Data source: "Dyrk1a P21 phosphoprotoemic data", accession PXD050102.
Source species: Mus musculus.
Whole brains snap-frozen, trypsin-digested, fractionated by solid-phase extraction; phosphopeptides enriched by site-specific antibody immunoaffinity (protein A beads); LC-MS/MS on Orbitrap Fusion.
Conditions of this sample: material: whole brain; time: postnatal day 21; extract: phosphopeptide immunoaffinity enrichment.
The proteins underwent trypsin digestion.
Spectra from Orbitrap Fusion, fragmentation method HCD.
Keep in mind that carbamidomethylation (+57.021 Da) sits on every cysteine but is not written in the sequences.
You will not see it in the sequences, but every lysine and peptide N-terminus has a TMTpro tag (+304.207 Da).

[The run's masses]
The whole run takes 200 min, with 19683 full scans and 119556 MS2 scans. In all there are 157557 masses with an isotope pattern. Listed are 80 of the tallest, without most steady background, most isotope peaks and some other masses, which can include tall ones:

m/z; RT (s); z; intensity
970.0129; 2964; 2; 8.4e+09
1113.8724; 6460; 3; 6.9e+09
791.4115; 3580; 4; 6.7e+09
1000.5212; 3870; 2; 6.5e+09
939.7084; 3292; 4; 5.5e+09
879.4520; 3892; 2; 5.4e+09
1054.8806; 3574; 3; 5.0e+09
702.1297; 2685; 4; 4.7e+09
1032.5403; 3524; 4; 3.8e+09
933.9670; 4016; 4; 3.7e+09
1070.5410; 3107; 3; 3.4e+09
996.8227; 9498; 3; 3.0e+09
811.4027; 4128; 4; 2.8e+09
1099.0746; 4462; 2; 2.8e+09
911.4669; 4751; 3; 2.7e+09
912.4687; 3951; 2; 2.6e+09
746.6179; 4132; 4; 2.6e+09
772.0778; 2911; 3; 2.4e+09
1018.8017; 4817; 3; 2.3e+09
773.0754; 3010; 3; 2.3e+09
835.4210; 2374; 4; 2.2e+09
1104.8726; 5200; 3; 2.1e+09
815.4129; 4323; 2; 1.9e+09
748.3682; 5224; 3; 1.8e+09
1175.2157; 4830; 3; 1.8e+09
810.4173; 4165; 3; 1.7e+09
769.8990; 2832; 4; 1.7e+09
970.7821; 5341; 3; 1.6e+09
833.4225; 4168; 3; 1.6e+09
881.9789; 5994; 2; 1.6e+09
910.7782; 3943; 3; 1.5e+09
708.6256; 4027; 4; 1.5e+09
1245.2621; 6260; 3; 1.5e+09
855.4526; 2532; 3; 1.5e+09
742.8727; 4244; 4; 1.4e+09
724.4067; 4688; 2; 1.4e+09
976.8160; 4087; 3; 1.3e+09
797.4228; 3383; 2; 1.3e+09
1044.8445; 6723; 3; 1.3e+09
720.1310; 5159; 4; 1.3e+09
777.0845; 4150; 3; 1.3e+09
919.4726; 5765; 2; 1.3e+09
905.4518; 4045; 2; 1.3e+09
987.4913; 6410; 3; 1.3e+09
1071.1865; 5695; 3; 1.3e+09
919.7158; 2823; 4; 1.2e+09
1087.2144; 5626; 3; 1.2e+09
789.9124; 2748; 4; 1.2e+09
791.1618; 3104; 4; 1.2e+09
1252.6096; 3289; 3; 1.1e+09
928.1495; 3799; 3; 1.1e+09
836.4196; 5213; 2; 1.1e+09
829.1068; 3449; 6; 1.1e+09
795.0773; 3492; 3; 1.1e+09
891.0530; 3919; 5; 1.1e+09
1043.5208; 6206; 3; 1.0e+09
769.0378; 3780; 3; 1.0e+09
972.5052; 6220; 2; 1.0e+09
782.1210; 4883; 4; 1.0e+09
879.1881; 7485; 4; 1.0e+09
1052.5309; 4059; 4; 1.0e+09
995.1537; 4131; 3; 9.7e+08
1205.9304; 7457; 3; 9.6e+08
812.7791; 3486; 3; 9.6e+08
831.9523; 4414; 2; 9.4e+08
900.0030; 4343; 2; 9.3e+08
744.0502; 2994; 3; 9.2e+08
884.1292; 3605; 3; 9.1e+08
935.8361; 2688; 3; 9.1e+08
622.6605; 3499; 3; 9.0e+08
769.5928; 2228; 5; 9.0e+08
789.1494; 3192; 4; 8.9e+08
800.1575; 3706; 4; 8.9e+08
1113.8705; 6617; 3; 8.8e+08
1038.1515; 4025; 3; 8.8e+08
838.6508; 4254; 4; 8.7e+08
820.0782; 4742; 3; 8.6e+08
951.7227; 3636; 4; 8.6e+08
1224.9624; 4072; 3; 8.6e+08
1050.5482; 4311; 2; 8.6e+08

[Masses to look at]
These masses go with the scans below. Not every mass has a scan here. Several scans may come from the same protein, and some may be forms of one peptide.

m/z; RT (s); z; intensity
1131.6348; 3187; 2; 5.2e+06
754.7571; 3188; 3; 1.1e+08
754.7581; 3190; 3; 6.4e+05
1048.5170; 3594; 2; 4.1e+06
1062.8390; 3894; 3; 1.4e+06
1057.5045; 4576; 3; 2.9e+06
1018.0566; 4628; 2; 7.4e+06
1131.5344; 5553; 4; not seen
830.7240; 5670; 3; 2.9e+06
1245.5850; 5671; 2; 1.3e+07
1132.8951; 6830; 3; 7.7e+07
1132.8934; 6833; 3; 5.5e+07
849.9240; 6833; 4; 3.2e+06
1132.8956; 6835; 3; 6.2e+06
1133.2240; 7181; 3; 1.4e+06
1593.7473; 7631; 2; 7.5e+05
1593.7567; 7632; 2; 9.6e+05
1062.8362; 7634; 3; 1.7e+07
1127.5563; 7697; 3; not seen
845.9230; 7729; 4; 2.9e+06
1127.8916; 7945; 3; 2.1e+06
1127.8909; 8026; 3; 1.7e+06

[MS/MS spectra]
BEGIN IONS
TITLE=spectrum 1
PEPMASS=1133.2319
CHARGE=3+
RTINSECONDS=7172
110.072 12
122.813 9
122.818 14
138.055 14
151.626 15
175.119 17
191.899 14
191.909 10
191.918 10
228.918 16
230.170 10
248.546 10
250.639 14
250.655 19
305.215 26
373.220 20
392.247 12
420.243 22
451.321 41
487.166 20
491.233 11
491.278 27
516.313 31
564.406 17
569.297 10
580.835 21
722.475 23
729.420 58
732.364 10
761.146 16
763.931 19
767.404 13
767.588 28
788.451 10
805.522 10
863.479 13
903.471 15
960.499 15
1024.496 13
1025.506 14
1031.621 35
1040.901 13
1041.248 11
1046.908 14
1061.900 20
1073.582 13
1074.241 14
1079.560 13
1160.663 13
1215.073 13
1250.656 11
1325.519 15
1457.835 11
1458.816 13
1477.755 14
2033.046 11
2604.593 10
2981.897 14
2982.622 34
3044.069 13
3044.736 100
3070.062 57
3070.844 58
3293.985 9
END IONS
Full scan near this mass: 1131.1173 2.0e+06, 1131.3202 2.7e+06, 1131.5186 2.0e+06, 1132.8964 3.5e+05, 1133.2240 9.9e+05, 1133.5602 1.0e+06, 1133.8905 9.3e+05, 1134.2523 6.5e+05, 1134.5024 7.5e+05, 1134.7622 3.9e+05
Fragment ions:
* 729.420 = y10++
* 1031.621 = y6
* 516.313 = y6++
* 305.215 = whole tag
* 580.835 = y7++
* 373.220 = y3
* 763.931 = y11-H3PO4++
* 175.119 = y1
* 1025.506 = y16-H2O++
* 1160.663 = y7
* 1457.835 = y10
* 788.451 = internal-EPEK
* 805.522 = y4
Proposed sequence: NM[Oxidation]T[Phospho]VEQLLTGSPTS[Phospho]PTVEPEKPTR at M+1 (very low); else N[Deamidated]M[Oxidation]T[Phospho]VEQLLTGSPT[Phospho]SPTVEPEKPTR (very low); else NM[Oxidation]TVEQLLTGSPT[Phospho]S[Phospho]PTVEPEKPTR at M+1 (very low); else NM[Oxidation]TVEQLLTGS[Phospho]PTS[Phospho]PTVEPEKPTR at M+1 (very low)

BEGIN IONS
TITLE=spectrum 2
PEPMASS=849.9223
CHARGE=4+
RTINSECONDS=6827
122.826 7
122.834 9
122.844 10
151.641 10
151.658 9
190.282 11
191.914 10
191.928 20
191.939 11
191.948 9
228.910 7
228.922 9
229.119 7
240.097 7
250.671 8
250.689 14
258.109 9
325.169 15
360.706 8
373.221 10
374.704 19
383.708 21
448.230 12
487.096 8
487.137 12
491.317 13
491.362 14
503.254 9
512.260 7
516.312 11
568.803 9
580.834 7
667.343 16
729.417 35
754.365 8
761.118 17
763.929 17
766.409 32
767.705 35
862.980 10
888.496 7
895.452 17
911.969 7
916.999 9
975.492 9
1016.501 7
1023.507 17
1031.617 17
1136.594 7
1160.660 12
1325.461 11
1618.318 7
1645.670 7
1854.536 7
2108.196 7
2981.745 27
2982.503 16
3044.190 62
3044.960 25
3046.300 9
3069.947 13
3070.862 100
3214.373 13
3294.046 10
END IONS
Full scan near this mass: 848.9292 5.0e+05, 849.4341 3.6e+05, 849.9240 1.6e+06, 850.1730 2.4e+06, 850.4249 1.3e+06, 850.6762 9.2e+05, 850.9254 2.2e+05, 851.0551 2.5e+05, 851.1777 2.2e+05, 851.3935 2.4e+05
Fragment ions:
* 729.417 = y10++
* 766.409 = b4
* 1031.617 = y6
* 1023.507 = b6
* 763.929 = y11-H3PO4++
* 895.452 = b5
* 667.343 = b3
* 1160.660 = y7
* 516.312 = y6++
* 862.980 = y13-H3PO4++
* 373.221 = y3
* 754.365 = y17+++
* 580.834 = y7++
* 1136.594 = b7
* 911.969 = y13++
Proposed sequence: NM[Oxidation]TVEQLLTGS[Phospho]PTS[Phospho]PTVEPEKPTR (high); else NM[Oxidation]TVEQLLT[Phospho]GSPTS[Phospho]PTVEPEKPTR (very low)
Too few site-determining ions to place the modification firmly.

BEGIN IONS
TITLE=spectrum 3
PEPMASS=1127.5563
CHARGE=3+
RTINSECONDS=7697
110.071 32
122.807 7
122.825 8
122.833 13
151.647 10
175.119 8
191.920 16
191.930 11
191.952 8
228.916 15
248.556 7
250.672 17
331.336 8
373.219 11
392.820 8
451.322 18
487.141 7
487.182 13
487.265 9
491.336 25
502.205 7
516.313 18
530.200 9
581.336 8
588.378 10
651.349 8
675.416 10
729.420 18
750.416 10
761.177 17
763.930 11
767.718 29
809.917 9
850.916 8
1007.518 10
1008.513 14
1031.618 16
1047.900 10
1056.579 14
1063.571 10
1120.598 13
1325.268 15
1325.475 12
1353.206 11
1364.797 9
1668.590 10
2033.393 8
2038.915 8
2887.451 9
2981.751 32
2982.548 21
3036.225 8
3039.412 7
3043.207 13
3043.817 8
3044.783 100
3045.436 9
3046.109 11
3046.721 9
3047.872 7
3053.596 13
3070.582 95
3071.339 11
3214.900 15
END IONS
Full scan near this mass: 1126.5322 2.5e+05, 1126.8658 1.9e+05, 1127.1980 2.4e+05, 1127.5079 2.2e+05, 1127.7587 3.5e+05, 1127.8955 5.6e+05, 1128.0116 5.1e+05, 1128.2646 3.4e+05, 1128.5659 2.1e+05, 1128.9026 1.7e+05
Against scan 2, this peptide measures about 16.01 Da lighter. The peaks in common include scan 2's y3, y6, y6++ and y10++. Shifted by that mass: that scan's b7 to 1120.598.
Fragment ions:
* 729.420 = y10++
* 516.313 = y6++
* 1031.618 = y6
* 1120.598 = b7
* 763.930 = y11-H3PO4++
* 373.219 = y3
* 1007.518 = b6
* 750.416 = b4
* 175.119 = y1
* 651.349 = b3
Proposed sequence: NMTVEQLLTGS[Phospho]PTS[Phospho]PTVEPEKPTR (low); else NMTVEQLLTGSPT[Phospho]S[Phospho]PTVEPEKPTR (very low); else NMTVEQLLT[Phospho]GSPTS[Phospho]PTVEPEKPTR (very low)
Too few site-determining ions to place the modification firmly.

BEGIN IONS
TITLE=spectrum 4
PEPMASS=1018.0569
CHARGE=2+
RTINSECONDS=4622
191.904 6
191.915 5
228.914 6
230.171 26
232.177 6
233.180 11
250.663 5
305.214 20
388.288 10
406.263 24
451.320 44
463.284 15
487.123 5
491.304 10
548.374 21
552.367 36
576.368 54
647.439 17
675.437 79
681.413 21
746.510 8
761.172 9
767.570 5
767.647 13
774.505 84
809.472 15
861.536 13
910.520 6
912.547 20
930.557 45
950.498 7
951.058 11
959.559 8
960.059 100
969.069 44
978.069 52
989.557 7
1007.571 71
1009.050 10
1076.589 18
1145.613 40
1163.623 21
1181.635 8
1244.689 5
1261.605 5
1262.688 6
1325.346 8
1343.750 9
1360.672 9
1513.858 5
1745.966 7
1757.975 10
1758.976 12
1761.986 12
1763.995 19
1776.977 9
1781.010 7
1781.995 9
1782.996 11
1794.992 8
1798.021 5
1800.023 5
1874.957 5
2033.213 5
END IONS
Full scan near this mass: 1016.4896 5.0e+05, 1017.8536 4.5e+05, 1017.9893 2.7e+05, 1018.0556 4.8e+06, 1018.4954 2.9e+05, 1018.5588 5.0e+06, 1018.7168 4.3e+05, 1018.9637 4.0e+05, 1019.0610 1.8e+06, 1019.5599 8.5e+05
Fragment ions:
* 774.505 = b5
* 675.437 = b4
* 1007.571 = y6
* 576.368 = b3
* 930.557 = b7-H3PO4
* 969.069 = precursor-H3PO4++
* 451.320 = y1
* 552.367 = y2
* 406.263 = b1
* 1163.623 = y8-H3PO4
* 548.374 = a3
* 681.413 = y3
* 305.214 = whole tag
* 1076.589 = y7-H3PO4
* 647.439 = a4
* 809.472 = y4
* 463.284 = b2
* 861.536 = b6
* 1009.050 = precursor-H2O++
* 1360.672 = y9
* 746.510 = a5
* 989.557 = y6-H2O
* 1262.688 = y9-H3PO4
* 910.520 = y5
* 1261.605 = y8
Proposed sequence: TGLVVSS[Phospho]PTQETK (very high)

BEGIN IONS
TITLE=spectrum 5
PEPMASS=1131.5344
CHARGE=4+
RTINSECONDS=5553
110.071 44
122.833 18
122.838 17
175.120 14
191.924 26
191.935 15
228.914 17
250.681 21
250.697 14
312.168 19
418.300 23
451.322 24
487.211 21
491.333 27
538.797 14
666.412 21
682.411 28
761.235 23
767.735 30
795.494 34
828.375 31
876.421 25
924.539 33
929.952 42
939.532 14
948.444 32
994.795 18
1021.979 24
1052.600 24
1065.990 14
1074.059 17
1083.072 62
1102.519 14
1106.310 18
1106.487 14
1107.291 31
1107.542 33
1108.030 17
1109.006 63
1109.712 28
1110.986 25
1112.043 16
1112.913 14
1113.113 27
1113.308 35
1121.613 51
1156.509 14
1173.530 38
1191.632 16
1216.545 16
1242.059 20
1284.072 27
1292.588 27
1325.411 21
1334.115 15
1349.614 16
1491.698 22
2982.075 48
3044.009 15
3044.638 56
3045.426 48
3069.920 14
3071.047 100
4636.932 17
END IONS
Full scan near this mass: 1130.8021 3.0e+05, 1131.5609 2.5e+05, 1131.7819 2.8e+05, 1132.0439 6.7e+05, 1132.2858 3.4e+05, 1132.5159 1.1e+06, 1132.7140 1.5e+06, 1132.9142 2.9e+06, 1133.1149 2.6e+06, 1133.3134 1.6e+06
Fragment ions:
* 110.071 = imm(H)
* 929.952 = y16++
* 876.421 = b14-H3PO4++
* 451.322 = y1
* 666.412 = y3
* 1191.632 = b9
* 538.797 = y6++
* 939.532 = y5
Proposed sequence: ELSSGQDVAHS[Phospho]PQESALCGLDVPGGEAAADGGHCLSQK (very low); else ELS[Phospho]SGQDVAHSPQESALCGLDVPGGEAAADGGHCLSQK (very low); else ELSS[Phospho]GQDVAHSPQESALCGLDVPGGEAAADGGHCLSQK (very low)
Too few site-determining ions to place the modification firmly.

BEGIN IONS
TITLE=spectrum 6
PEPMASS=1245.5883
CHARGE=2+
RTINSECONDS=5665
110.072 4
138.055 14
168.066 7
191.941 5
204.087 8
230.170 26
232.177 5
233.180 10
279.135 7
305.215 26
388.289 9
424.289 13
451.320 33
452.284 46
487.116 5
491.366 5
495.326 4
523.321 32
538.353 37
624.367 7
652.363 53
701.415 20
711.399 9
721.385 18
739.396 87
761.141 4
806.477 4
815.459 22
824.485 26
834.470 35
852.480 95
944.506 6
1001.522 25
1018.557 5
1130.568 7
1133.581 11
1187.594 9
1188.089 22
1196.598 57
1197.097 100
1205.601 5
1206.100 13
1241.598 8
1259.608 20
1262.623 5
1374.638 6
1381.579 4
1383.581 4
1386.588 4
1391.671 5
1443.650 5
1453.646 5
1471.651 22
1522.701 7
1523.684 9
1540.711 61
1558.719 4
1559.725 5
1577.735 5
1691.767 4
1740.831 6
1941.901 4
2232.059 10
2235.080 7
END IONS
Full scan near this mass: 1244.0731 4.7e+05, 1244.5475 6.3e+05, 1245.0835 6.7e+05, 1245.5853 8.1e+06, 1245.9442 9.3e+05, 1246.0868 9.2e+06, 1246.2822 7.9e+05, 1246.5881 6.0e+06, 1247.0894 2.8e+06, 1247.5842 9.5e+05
Fragment ions:
* 1197.097 = precursor-H3PO4++ M+1
* 852.480 = b5
* 739.396 = b4
* 1540.711 = y11-H3PO4
* 1196.598 = precursor-H3PO4++
* 652.363 = b3
* 452.284 = b1
* 538.353 = y2
* 834.470 = b5-H2O
* 451.320 = y1
* 523.321 = b2
* 305.215 = whole tag
* 824.485 = a5
* 1001.522 = y6
* 815.459 = y4
* 1259.608 = y8
* 701.415 = y3
* 721.385 = b4-H2O
* 424.289 = a1
* 1133.581 = b8-H3PO4
* 711.399 = a4
* 1241.598 = y8-H2O
* 624.367 = a3
* 1130.568 = y7
* 1740.831 = y13-H3PO4
* 1374.638 = y9
* 944.506 = y5
* 1018.557 = b7-H3PO4
* 1443.650 = y10-H3PO4
* 1391.671 = b10-H3PO4
* 1262.623 = b9-H3PO4
* 1577.735 = b12-H3PO4
* 495.326 = a2
* 1691.767 = b13-H3PO4
Proposed sequence: FAESLPS[Phospho]DEEGENYSK (very high)

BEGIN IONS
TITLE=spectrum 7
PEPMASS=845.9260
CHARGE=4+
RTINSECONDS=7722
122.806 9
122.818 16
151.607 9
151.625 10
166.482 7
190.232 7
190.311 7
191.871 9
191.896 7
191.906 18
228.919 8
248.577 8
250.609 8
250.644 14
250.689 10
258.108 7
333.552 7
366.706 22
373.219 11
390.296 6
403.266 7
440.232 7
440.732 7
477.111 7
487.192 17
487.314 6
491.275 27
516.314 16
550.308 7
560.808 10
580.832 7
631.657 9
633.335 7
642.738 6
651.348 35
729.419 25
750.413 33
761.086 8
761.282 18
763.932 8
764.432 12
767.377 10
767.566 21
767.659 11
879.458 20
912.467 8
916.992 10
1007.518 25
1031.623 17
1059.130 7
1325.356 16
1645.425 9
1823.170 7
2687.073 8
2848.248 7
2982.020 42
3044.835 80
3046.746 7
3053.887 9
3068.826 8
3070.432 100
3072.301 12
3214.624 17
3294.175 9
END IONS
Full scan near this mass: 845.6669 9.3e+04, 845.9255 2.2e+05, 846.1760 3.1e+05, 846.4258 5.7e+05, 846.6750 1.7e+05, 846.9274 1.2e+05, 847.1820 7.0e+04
Compared with scan 2, the neutral mass is about 15.99 Da lighter. Recurring here: scan 2's y3, y6, y6++, y7++ and y10++. Moved by the same mass: scan 2's b3 to 651.348, b4 to 750.413, b5 to 879.458, b6 to 1007.518.
Fragment ions:
* 651.348 = b3
* 750.413 = b4
* 1007.518 = b6
* 729.419 = y10++
* 879.458 = b5
* 1031.623 = y6
* 516.314 = y6++
* 764.432 = y11-H3PO4++ M+1
* 373.219 = y3
* 763.932 = y11-H3PO4++
* 633.335 = b3-H2O
* 403.266 = y4++
* 580.832 = y7++
Proposed sequence: NMTVEQLLTGS[Phospho]PTS[Phospho]PTVEPEKPTR (moderate); else NMTVEQLLTGSPT[Phospho]S[Phospho]PTVEPEKPTR (very low); else NMTVEQLLT[Phospho]GSPTS[Phospho]PTVEPEKPTR (very low)
Too few site-determining ions to place the modification firmly.

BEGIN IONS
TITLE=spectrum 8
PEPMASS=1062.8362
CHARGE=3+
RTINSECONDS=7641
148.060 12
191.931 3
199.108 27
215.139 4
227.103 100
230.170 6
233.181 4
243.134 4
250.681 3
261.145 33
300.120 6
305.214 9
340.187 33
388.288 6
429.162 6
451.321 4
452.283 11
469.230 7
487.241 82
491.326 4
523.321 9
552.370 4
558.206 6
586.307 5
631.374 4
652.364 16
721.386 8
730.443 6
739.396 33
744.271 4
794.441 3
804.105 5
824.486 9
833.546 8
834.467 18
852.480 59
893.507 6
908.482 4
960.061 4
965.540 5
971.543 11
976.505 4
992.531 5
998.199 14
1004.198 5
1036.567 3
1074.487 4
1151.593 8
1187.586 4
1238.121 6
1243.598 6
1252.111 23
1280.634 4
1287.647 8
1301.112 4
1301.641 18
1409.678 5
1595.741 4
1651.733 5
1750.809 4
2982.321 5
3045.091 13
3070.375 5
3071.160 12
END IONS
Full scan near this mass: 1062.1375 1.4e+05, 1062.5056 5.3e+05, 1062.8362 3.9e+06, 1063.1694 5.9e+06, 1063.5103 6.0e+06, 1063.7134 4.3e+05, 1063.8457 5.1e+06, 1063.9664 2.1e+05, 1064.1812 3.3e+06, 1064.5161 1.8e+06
Relative to scan 6, the neutral mass is about 696.32 Da heavier. The peaks in common include scan 6's b1, b2, b3, b4 and b5.
Fragment ions:
* 227.103 = internal-PE
* 487.241 = y4
* 852.480 = b5
* 261.145 = y2
* 340.187 = internal-PEI
* 739.396 = b4
* 199.108 = internal-PE-CO
* 1252.111 = b17-H3PO4++
* 1301.641 = b18-H3PO4++
* 834.467 = b5-H2O
* 652.364 = b3
* 148.060 = y1
* 452.283 = b1
* 523.321 = b2
* 305.214 = whole tag
* 824.486 = a5
* 721.386 = b4-H2O
* 1151.593 = b8
* 469.230 = y4-H2O
* 300.120 = internal-PSD
* 429.162 = internal-PSDE
* 558.206 = internal-PSDEE
* 1409.678 = b10
* 586.307 = y5
* 243.134 = y2-H2O
* 1280.634 = b9
* 1595.741 = b12
* 1301.112 = b17++
* 1187.586 = b16-H3PO4++
* 1036.567 = b7
Proposed sequence: FAESLPSDEEGENYS[Phospho]KEVPEIE (very high)

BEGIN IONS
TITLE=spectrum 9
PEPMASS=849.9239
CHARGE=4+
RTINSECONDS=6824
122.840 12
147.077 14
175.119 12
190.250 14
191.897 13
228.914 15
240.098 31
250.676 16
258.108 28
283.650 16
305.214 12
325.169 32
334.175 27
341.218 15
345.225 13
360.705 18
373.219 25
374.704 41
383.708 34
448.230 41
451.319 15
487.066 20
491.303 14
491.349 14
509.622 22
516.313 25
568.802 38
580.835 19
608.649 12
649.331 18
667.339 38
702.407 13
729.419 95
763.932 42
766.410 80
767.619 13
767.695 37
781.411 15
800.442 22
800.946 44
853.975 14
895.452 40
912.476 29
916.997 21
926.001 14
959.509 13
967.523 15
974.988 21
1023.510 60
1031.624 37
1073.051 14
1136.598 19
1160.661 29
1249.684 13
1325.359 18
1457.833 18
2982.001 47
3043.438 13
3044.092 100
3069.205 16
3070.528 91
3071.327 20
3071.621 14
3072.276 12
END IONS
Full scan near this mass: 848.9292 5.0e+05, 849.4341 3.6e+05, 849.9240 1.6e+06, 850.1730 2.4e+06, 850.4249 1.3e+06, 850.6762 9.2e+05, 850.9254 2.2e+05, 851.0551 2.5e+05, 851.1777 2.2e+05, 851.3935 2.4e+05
Same precursor as scan 2 and at about the same time. Recurring here: scan 2's b6, b7, y3, y6, y6++, y7, y7++ and y10++.
Fragment ions:
* 729.419 = y10++
* 766.410 = b4
* 1023.510 = b6
* 763.932 = y11-H3PO4++
* 895.452 = b5
* 667.339 = b3
* 1031.624 = y6
* 1160.661 = y7
* 516.313 = y6++
* 373.219 = y3
* 974.988 = y15-H3PO4++
* 1136.598 = b7
* 580.835 = y7++
* 649.331 = b3-H2O
* 1457.833 = y10
* 959.509 = b6-CH4SO
* 1249.684 = b8
* 702.407 = b4-CH4SO
* 175.119 = y1
* 305.214 = whole tag
Proposed sequence: NM[Oxidation]TVEQLLTGS[Phospho]PTS[Phospho]PTVEPEKPTR (high); else NM[Oxidation]TVEQLLTGSPT[Phospho]S[Phospho]PTVEPEKPTR (very low)
Too few site-determining ions to place the modification firmly.

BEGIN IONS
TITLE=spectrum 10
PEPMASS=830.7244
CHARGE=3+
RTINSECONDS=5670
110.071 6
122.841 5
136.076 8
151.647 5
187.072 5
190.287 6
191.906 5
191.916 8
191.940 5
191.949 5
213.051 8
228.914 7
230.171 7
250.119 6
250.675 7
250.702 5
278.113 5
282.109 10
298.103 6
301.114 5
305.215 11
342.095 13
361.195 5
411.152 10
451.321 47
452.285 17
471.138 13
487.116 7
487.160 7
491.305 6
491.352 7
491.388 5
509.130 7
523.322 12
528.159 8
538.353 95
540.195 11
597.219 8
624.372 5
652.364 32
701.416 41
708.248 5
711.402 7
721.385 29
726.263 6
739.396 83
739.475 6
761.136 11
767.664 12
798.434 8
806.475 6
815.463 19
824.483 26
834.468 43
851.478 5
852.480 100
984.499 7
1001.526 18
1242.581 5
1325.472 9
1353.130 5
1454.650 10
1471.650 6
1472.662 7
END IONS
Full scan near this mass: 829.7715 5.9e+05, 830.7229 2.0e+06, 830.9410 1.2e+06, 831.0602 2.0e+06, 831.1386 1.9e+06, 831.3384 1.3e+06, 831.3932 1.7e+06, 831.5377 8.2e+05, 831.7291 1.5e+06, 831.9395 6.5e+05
The same neutral mass as scan 6, in a different charge state and at about the same time. The peaks in common include that scan's b3, b4, b5, y1, y2, y3, y4 and y6.
Fragment ions:
* 852.480 = b5
* 538.353 = y2
* 739.396 = b4
* 451.321 = y1
* 834.468 = b5-H2O
* 701.416 = y3
* 652.364 = b3
* 721.385 = b4-H2O
* 824.483 = a5
* 815.463 = y4
* 1001.526 = y6
* 452.285 = b1
* 523.322 = b2
* 305.215 = whole tag
* 798.434 = y4-NH3
* 136.076 = imm(Y)
* 509.130 = internal-PS[Phospho]DE
* 984.499 = y6-NH3
* 711.402 = a4
* 250.119 = internal-NY-CO
* 301.114 = internal-GEN
* 187.072 = internal-EG
* 1242.581 = y8-NH3
* 278.113 = internal-NY
* 624.372 = a3
Proposed sequence: FAESLPS[Phospho]DEEGENYSK (very high)

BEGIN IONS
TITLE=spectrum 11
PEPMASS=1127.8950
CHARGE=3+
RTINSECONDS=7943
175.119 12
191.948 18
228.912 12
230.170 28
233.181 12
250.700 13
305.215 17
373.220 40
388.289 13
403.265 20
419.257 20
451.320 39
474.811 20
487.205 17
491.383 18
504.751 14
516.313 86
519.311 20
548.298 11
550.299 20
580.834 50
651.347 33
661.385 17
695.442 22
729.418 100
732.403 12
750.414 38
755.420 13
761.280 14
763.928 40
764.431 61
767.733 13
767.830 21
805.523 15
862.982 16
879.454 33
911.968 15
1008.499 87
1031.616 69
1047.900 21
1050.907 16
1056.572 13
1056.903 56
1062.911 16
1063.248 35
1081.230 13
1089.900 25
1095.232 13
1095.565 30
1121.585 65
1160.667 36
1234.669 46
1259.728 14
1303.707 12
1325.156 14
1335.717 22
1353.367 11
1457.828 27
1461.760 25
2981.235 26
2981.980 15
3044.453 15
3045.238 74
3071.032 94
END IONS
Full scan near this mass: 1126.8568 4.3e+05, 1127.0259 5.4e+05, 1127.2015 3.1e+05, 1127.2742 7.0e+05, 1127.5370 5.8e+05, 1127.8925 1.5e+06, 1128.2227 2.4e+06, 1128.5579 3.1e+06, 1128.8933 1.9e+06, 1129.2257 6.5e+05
Against scan 2, this peptide measures about 15.00 Da lighter. The peaks in common include scan 2's y3, y6, y6++, y7, y7++, y10++ and y13++. Shifted by that mass: that scan's b6 to 1008.499, b7 to 1121.585.
Fragment ions:
* 729.418 = y10++
* 1008.499 = b6
* 516.313 = y6++
* 1031.616 = y6
* 1121.585 = b7
* 764.431 = y11-H2O++ M+1
* 580.834 = y7++
* 1234.669 = b8
* 373.220 = y3
* 763.928 = y11-H2O++
* 750.414 = b4
* 1160.667 = y7
* 651.347 = b3
* 879.454 = b5
* 1095.565 = precursor-H3PO4+++ M+1
* 1457.828 = y10
* 1461.760 = b11-H3PO4
* 419.257 = b1
* 403.265 = y4++
* 550.299 = b2
* 305.215 = whole tag
* 862.982 = y13-H3PO4++
* 805.523 = y4
* 911.968 = y13++
* 1259.728 = y8
* 1095.232 = precursor-H3PO4+++
* 175.119 = y1
* 732.403 = b4-H2O
Proposed sequence: NMTVEQ[Deamidated]LLT[Phospho]GSPT[Phospho]SPTVEPEKPTR (high)

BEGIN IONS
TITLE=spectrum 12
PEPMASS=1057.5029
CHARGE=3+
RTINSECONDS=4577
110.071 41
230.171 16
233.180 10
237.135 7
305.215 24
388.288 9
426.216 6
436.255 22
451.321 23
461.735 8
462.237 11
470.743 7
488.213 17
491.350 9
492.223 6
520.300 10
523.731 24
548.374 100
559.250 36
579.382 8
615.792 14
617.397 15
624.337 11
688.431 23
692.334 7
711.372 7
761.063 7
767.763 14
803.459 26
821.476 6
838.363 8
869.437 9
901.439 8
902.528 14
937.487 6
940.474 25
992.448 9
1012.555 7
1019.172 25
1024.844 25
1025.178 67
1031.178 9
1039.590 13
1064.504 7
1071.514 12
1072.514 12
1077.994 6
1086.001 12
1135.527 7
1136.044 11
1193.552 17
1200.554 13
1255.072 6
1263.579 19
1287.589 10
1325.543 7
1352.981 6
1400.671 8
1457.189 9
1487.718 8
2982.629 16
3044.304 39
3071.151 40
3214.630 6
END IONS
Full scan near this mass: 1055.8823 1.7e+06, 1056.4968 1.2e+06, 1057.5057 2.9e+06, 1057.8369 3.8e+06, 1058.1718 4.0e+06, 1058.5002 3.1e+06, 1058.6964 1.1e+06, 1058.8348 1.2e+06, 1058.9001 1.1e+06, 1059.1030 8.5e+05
Fragment ions:
* 548.374 = y2
* 1025.178 = precursor-H3PO4+++ M+1
* 110.071 = imm(H)
* 803.459 = y5-H3PO4
* 940.474 = b7
* 1024.844 = precursor-H3PO4+++
* 305.215 = whole tag
* 688.431 = y4-H3PO4
* 451.321 = y1
* 436.255 = b1
* 1193.552 = y19-NH3++
* 617.397 = y3-H3PO4
* 902.528 = y6-H3PO4
* 1200.554 = b9
* 1039.590 = y7-H3PO4
* 1072.514 = b8 M+1
* 1086.001 = b18++
* 1071.514 = b8
* 624.337 = b3
* 520.300 = y7-H3PO4++
* 1287.589 = b10
* 869.437 = b6
* 1487.718 = b12
* 901.439 = y5
* 1400.671 = b11
* 711.372 = b4
* 1135.527 = b19++
* 237.135 = internal-HV
Proposed sequence: MSTSGTAMESLSSTETQHVDAS[Phospho]PK (very high)

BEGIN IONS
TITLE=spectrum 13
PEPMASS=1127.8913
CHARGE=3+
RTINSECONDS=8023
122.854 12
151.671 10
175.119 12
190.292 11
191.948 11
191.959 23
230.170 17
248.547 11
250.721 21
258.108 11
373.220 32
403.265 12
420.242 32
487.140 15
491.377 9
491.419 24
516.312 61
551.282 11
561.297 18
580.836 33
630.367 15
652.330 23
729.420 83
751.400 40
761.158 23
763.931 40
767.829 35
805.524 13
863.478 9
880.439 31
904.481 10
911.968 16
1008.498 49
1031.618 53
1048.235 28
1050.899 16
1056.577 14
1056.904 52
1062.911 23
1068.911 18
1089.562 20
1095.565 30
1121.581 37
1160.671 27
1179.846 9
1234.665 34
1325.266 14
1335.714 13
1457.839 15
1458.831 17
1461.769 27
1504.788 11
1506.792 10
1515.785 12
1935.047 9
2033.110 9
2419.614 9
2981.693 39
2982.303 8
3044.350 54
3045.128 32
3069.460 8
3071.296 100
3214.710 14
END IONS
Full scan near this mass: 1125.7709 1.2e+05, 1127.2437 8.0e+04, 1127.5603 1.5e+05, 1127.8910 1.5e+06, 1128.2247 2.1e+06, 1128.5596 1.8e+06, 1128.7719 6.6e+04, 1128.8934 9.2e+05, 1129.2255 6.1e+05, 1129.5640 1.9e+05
Same precursor as scan 11. A modification may sit on another residue here, which would move the fragments between the two sites. Recurring here: that scan's y4++, y6, y6++, y7, y7++, y10, y10++ and y13++.
Fragment ions:
* 729.420 = y10++
* 516.312 = y6++
* 1031.618 = y6
* 763.931 = y11-H2O++
* 580.836 = y7++
* 420.242 = b1
* 373.220 = y3
* 1160.671 = y7
* 1461.769 = b11-H3PO4
* 1458.831 = y10 M+1
* 911.968 = y13++
* 1457.839 = y10
* 630.367 = y8++
* 805.524 = y4
* 175.119 = y1
* 403.265 = y4++
* 551.282 = b2
Proposed sequence: N[Deamidated]MT[Phospho]VEQLLTGSPT[Phospho]SPTVEPEKPTR (high)

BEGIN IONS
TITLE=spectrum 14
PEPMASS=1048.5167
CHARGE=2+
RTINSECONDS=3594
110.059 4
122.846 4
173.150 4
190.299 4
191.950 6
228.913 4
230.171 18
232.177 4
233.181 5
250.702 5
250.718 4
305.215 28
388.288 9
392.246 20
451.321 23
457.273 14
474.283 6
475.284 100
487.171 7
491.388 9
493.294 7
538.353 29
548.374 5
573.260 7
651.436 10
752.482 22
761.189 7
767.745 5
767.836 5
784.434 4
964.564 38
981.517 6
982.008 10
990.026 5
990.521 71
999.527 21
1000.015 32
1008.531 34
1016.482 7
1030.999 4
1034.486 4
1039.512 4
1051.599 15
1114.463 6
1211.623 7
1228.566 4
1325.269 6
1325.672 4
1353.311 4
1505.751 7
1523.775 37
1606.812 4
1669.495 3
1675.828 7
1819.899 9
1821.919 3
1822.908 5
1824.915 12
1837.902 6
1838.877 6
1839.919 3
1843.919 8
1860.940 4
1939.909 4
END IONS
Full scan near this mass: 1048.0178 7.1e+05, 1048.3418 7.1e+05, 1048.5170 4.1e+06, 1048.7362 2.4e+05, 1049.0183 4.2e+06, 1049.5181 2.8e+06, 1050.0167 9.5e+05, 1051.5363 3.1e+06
Fragment ions:
* 475.284 = b2-H3PO4
* 964.564 = y6
* 1523.775 = y11
* 538.353 = y2
* 305.215 = whole tag
* 451.321 = y1
* 752.482 = y4
* 999.527 = precursor-H3PO4++
* 392.246 = b1
* 1051.599 = y7
* 651.436 = y3
* 1211.623 = y8
* 573.260 = b2
* 1505.751 = y11-H2O
* 1114.463 = b7-H2O
* 1325.672 = y9
* 1606.812 = y12-H3PO4
* 1039.512 = precursor-H2O++
* 1034.486 = b7-H3PO4
Proposed sequence: ST[Phospho]PTNCSPDTLSK (high); else STPT[Phospho]NCSPDTLSK (very low)
Too few site-determining ions to place the modification firmly.

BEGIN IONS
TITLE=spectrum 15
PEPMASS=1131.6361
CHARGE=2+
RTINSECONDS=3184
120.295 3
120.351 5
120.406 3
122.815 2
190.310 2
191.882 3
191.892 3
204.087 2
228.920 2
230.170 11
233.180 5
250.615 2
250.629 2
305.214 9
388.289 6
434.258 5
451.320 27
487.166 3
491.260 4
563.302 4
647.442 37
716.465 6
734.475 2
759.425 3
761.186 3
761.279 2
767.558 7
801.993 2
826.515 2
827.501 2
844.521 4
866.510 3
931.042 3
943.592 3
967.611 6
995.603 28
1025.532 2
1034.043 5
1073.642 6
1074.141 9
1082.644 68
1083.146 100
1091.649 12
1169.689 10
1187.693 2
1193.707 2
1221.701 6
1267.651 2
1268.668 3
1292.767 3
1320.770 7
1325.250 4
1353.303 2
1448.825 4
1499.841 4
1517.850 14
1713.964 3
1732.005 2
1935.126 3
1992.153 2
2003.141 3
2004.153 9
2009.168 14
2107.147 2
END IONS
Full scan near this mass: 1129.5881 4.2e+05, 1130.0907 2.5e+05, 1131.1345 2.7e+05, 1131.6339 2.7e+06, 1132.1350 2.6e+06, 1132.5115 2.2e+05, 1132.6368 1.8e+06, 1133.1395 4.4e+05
Fragment ions:
* 1083.146 = precursor-H3PO4++ M+1
* 1082.644 = precursor-H3PO4++
* 647.442 = y3
* 995.603 = b3
* 451.320 = y1
* 1517.850 = b8-H3PO4
* 1169.689 = y8-H3PO4
* 305.214 = whole tag
* 1320.770 = b6
* 716.465 = y4-H3PO4
* 1221.701 = b5
* 967.611 = a3
* 434.258 = b1
* 563.302 = b2
* 1448.825 = b7
* 844.521 = y5-H3PO4
* 759.425 = b8-H3PO4++
* 1713.964 = b10-H3PO4
* 943.592 = y6-H3PO4
* 1292.767 = a6
* 1193.707 = a5
Proposed sequence: EEKPEVQS[Phospho]PVK (very high)

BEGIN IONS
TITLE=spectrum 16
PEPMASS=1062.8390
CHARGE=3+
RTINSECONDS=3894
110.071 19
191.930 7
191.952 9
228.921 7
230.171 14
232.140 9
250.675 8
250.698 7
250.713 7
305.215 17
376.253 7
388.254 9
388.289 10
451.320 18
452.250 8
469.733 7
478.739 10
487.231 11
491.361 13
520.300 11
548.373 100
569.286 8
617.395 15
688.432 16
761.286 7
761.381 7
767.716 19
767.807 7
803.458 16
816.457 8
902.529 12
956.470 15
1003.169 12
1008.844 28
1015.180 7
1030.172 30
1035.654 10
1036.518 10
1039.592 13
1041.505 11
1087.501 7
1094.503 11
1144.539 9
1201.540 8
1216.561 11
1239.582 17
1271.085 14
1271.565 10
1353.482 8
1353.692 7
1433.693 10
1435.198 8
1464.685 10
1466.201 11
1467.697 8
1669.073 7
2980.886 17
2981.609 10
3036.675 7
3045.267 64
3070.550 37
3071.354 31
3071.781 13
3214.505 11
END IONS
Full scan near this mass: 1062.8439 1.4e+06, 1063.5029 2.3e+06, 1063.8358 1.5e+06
Against scan 12, this peptide measures about 16.01 Da heavier. Shared peaks include that scan's y1 and y2. Shifted by that mass: that scan's b7 to 956.470, b8 to 1087.501, b9 to 1216.561.
Fragment ions:
* 548.373 = y2
* 1030.172 = precursor-H3PO4+++
* 110.071 = imm(H)
* 451.320 = y1
* 305.215 = whole tag
* 1239.582 = b10-CH4SO
* 803.458 = y5-H3PO4
* 688.432 = y4-H3PO4
* 956.470 = b7
* 617.395 = y3-H3PO4
* 1271.085 = b22-H3PO4++
* 1039.592 = y7-H3PO4
* 902.529 = y6-H3PO4
* 1216.561 = b9
* 520.300 = y7-H3PO4++
* 1041.505 = precursor-CH4SO+++
* 452.250 = b1
* 569.286 = y7++
* 1087.501 = b8
Proposed sequence: M[Oxidation]STSGTAMESLSSTETQHVDAS[Phospho]PK (high)

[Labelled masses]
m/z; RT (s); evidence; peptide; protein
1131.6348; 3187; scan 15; EEKPEVQS[Phospho]PVK; Ube2o
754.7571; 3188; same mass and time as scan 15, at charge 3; EEKPEVQS[Phospho]PVK; Ube2o
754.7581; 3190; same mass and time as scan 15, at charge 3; EEKPEVQS[Phospho]PVK; Ube2o
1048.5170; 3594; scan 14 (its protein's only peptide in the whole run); ST[Phospho]PTNCSPDTLSK (site uncertain); Ice1 (rests on one peptide)
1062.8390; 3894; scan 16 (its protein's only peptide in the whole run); M[Oxidation]STSGTAMESLSSTETQHVDAS[Phospho]PK; Zscan21 (rests on one peptide)
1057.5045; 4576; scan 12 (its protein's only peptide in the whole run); MSTSGTAMESLSSTETQHVDAS[Phospho]PK; Zscan21 (rests on one peptide)
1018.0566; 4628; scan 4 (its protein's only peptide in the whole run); TGLVVSS[Phospho]PTQETK; Tmem19 (rests on one peptide)
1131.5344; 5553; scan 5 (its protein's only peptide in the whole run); ELSSGQDVAHS[Phospho]PQESALCGLDVPGGEAAADGGHCLSQK (only a guess); Mettl16, if the peptide is right (rests on one peptide)
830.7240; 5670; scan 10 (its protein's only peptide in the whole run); FAESLPS[Phospho]DEEGENYSK; Penk (rests on one peptide)
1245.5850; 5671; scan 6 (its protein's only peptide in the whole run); FAESLPS[Phospho]DEEGENYSK; Penk (rests on one peptide)
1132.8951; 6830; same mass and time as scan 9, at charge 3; NM[Oxidation]TVEQLLTGS[Phospho]PTS[Phospho]PTVEPEKPTR (site uncertain); Ube2o
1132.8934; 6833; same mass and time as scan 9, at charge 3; NM[Oxidation]TVEQLLTGS[Phospho]PTS[Phospho]PTVEPEKPTR (site uncertain); Ube2o
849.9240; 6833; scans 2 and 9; NM[Oxidation]TVEQLLTGS[Phospho]PTS[Phospho]PTVEPEKPTR (site uncertain); Ube2o
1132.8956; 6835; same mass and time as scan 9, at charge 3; NM[Oxidation]TVEQLLTGS[Phospho]PTS[Phospho]PTVEPEKPTR (site uncertain); Ube2o
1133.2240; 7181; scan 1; NM[Oxidation]T[Phospho]VEQLLTGSPTS[Phospho]PTVEPEKPTR at M+1 (only a guess); Ube2o, if the peptide is right
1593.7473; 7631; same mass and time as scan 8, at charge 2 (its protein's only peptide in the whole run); FAESLPSDEEGENYS[Phospho]KEVPEIE; Penk (rests on one peptide)
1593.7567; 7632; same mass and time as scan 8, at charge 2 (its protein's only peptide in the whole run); FAESLPSDEEGENYS[Phospho]KEVPEIE; Penk (rests on one peptide)
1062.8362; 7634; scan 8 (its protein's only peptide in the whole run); FAESLPSDEEGENYS[Phospho]KEVPEIE; Penk (rests on one peptide)
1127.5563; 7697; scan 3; NMTVEQLLTGS[Phospho]PTS[Phospho]PTVEPEKPTR (site uncertain); Ube2o
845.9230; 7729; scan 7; NMTVEQLLTGS[Phospho]PTS[Phospho]PTVEPEKPTR (site uncertain); Ube2o
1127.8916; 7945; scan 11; NMTVEQ[Deamidated]LLT[Phospho]GSPT[Phospho]SPTVEPEKPTR; Ube2o
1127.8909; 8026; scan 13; N[Deamidated]MT[Phospho]VEQLLTGSPT[Phospho]SPTVEPEKPTR; Ube2o

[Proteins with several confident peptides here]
- Scans 2, 3, 7, 9, 11, 13 and 15: 2 peptides of (E3-independent) E2 ubiquitin-conjugating enzyme UBE2O (Ube2o, Q6ZPJ3). These scans cover residues 823-846 and 886-896 of its 1288 residues. Scan 1 may belong here too.
- Scans 6, 8 and 10: 2 peptides of Proenkephalin-A (Penk, P22005). These scans cover residues 238-259 of its 268 residues.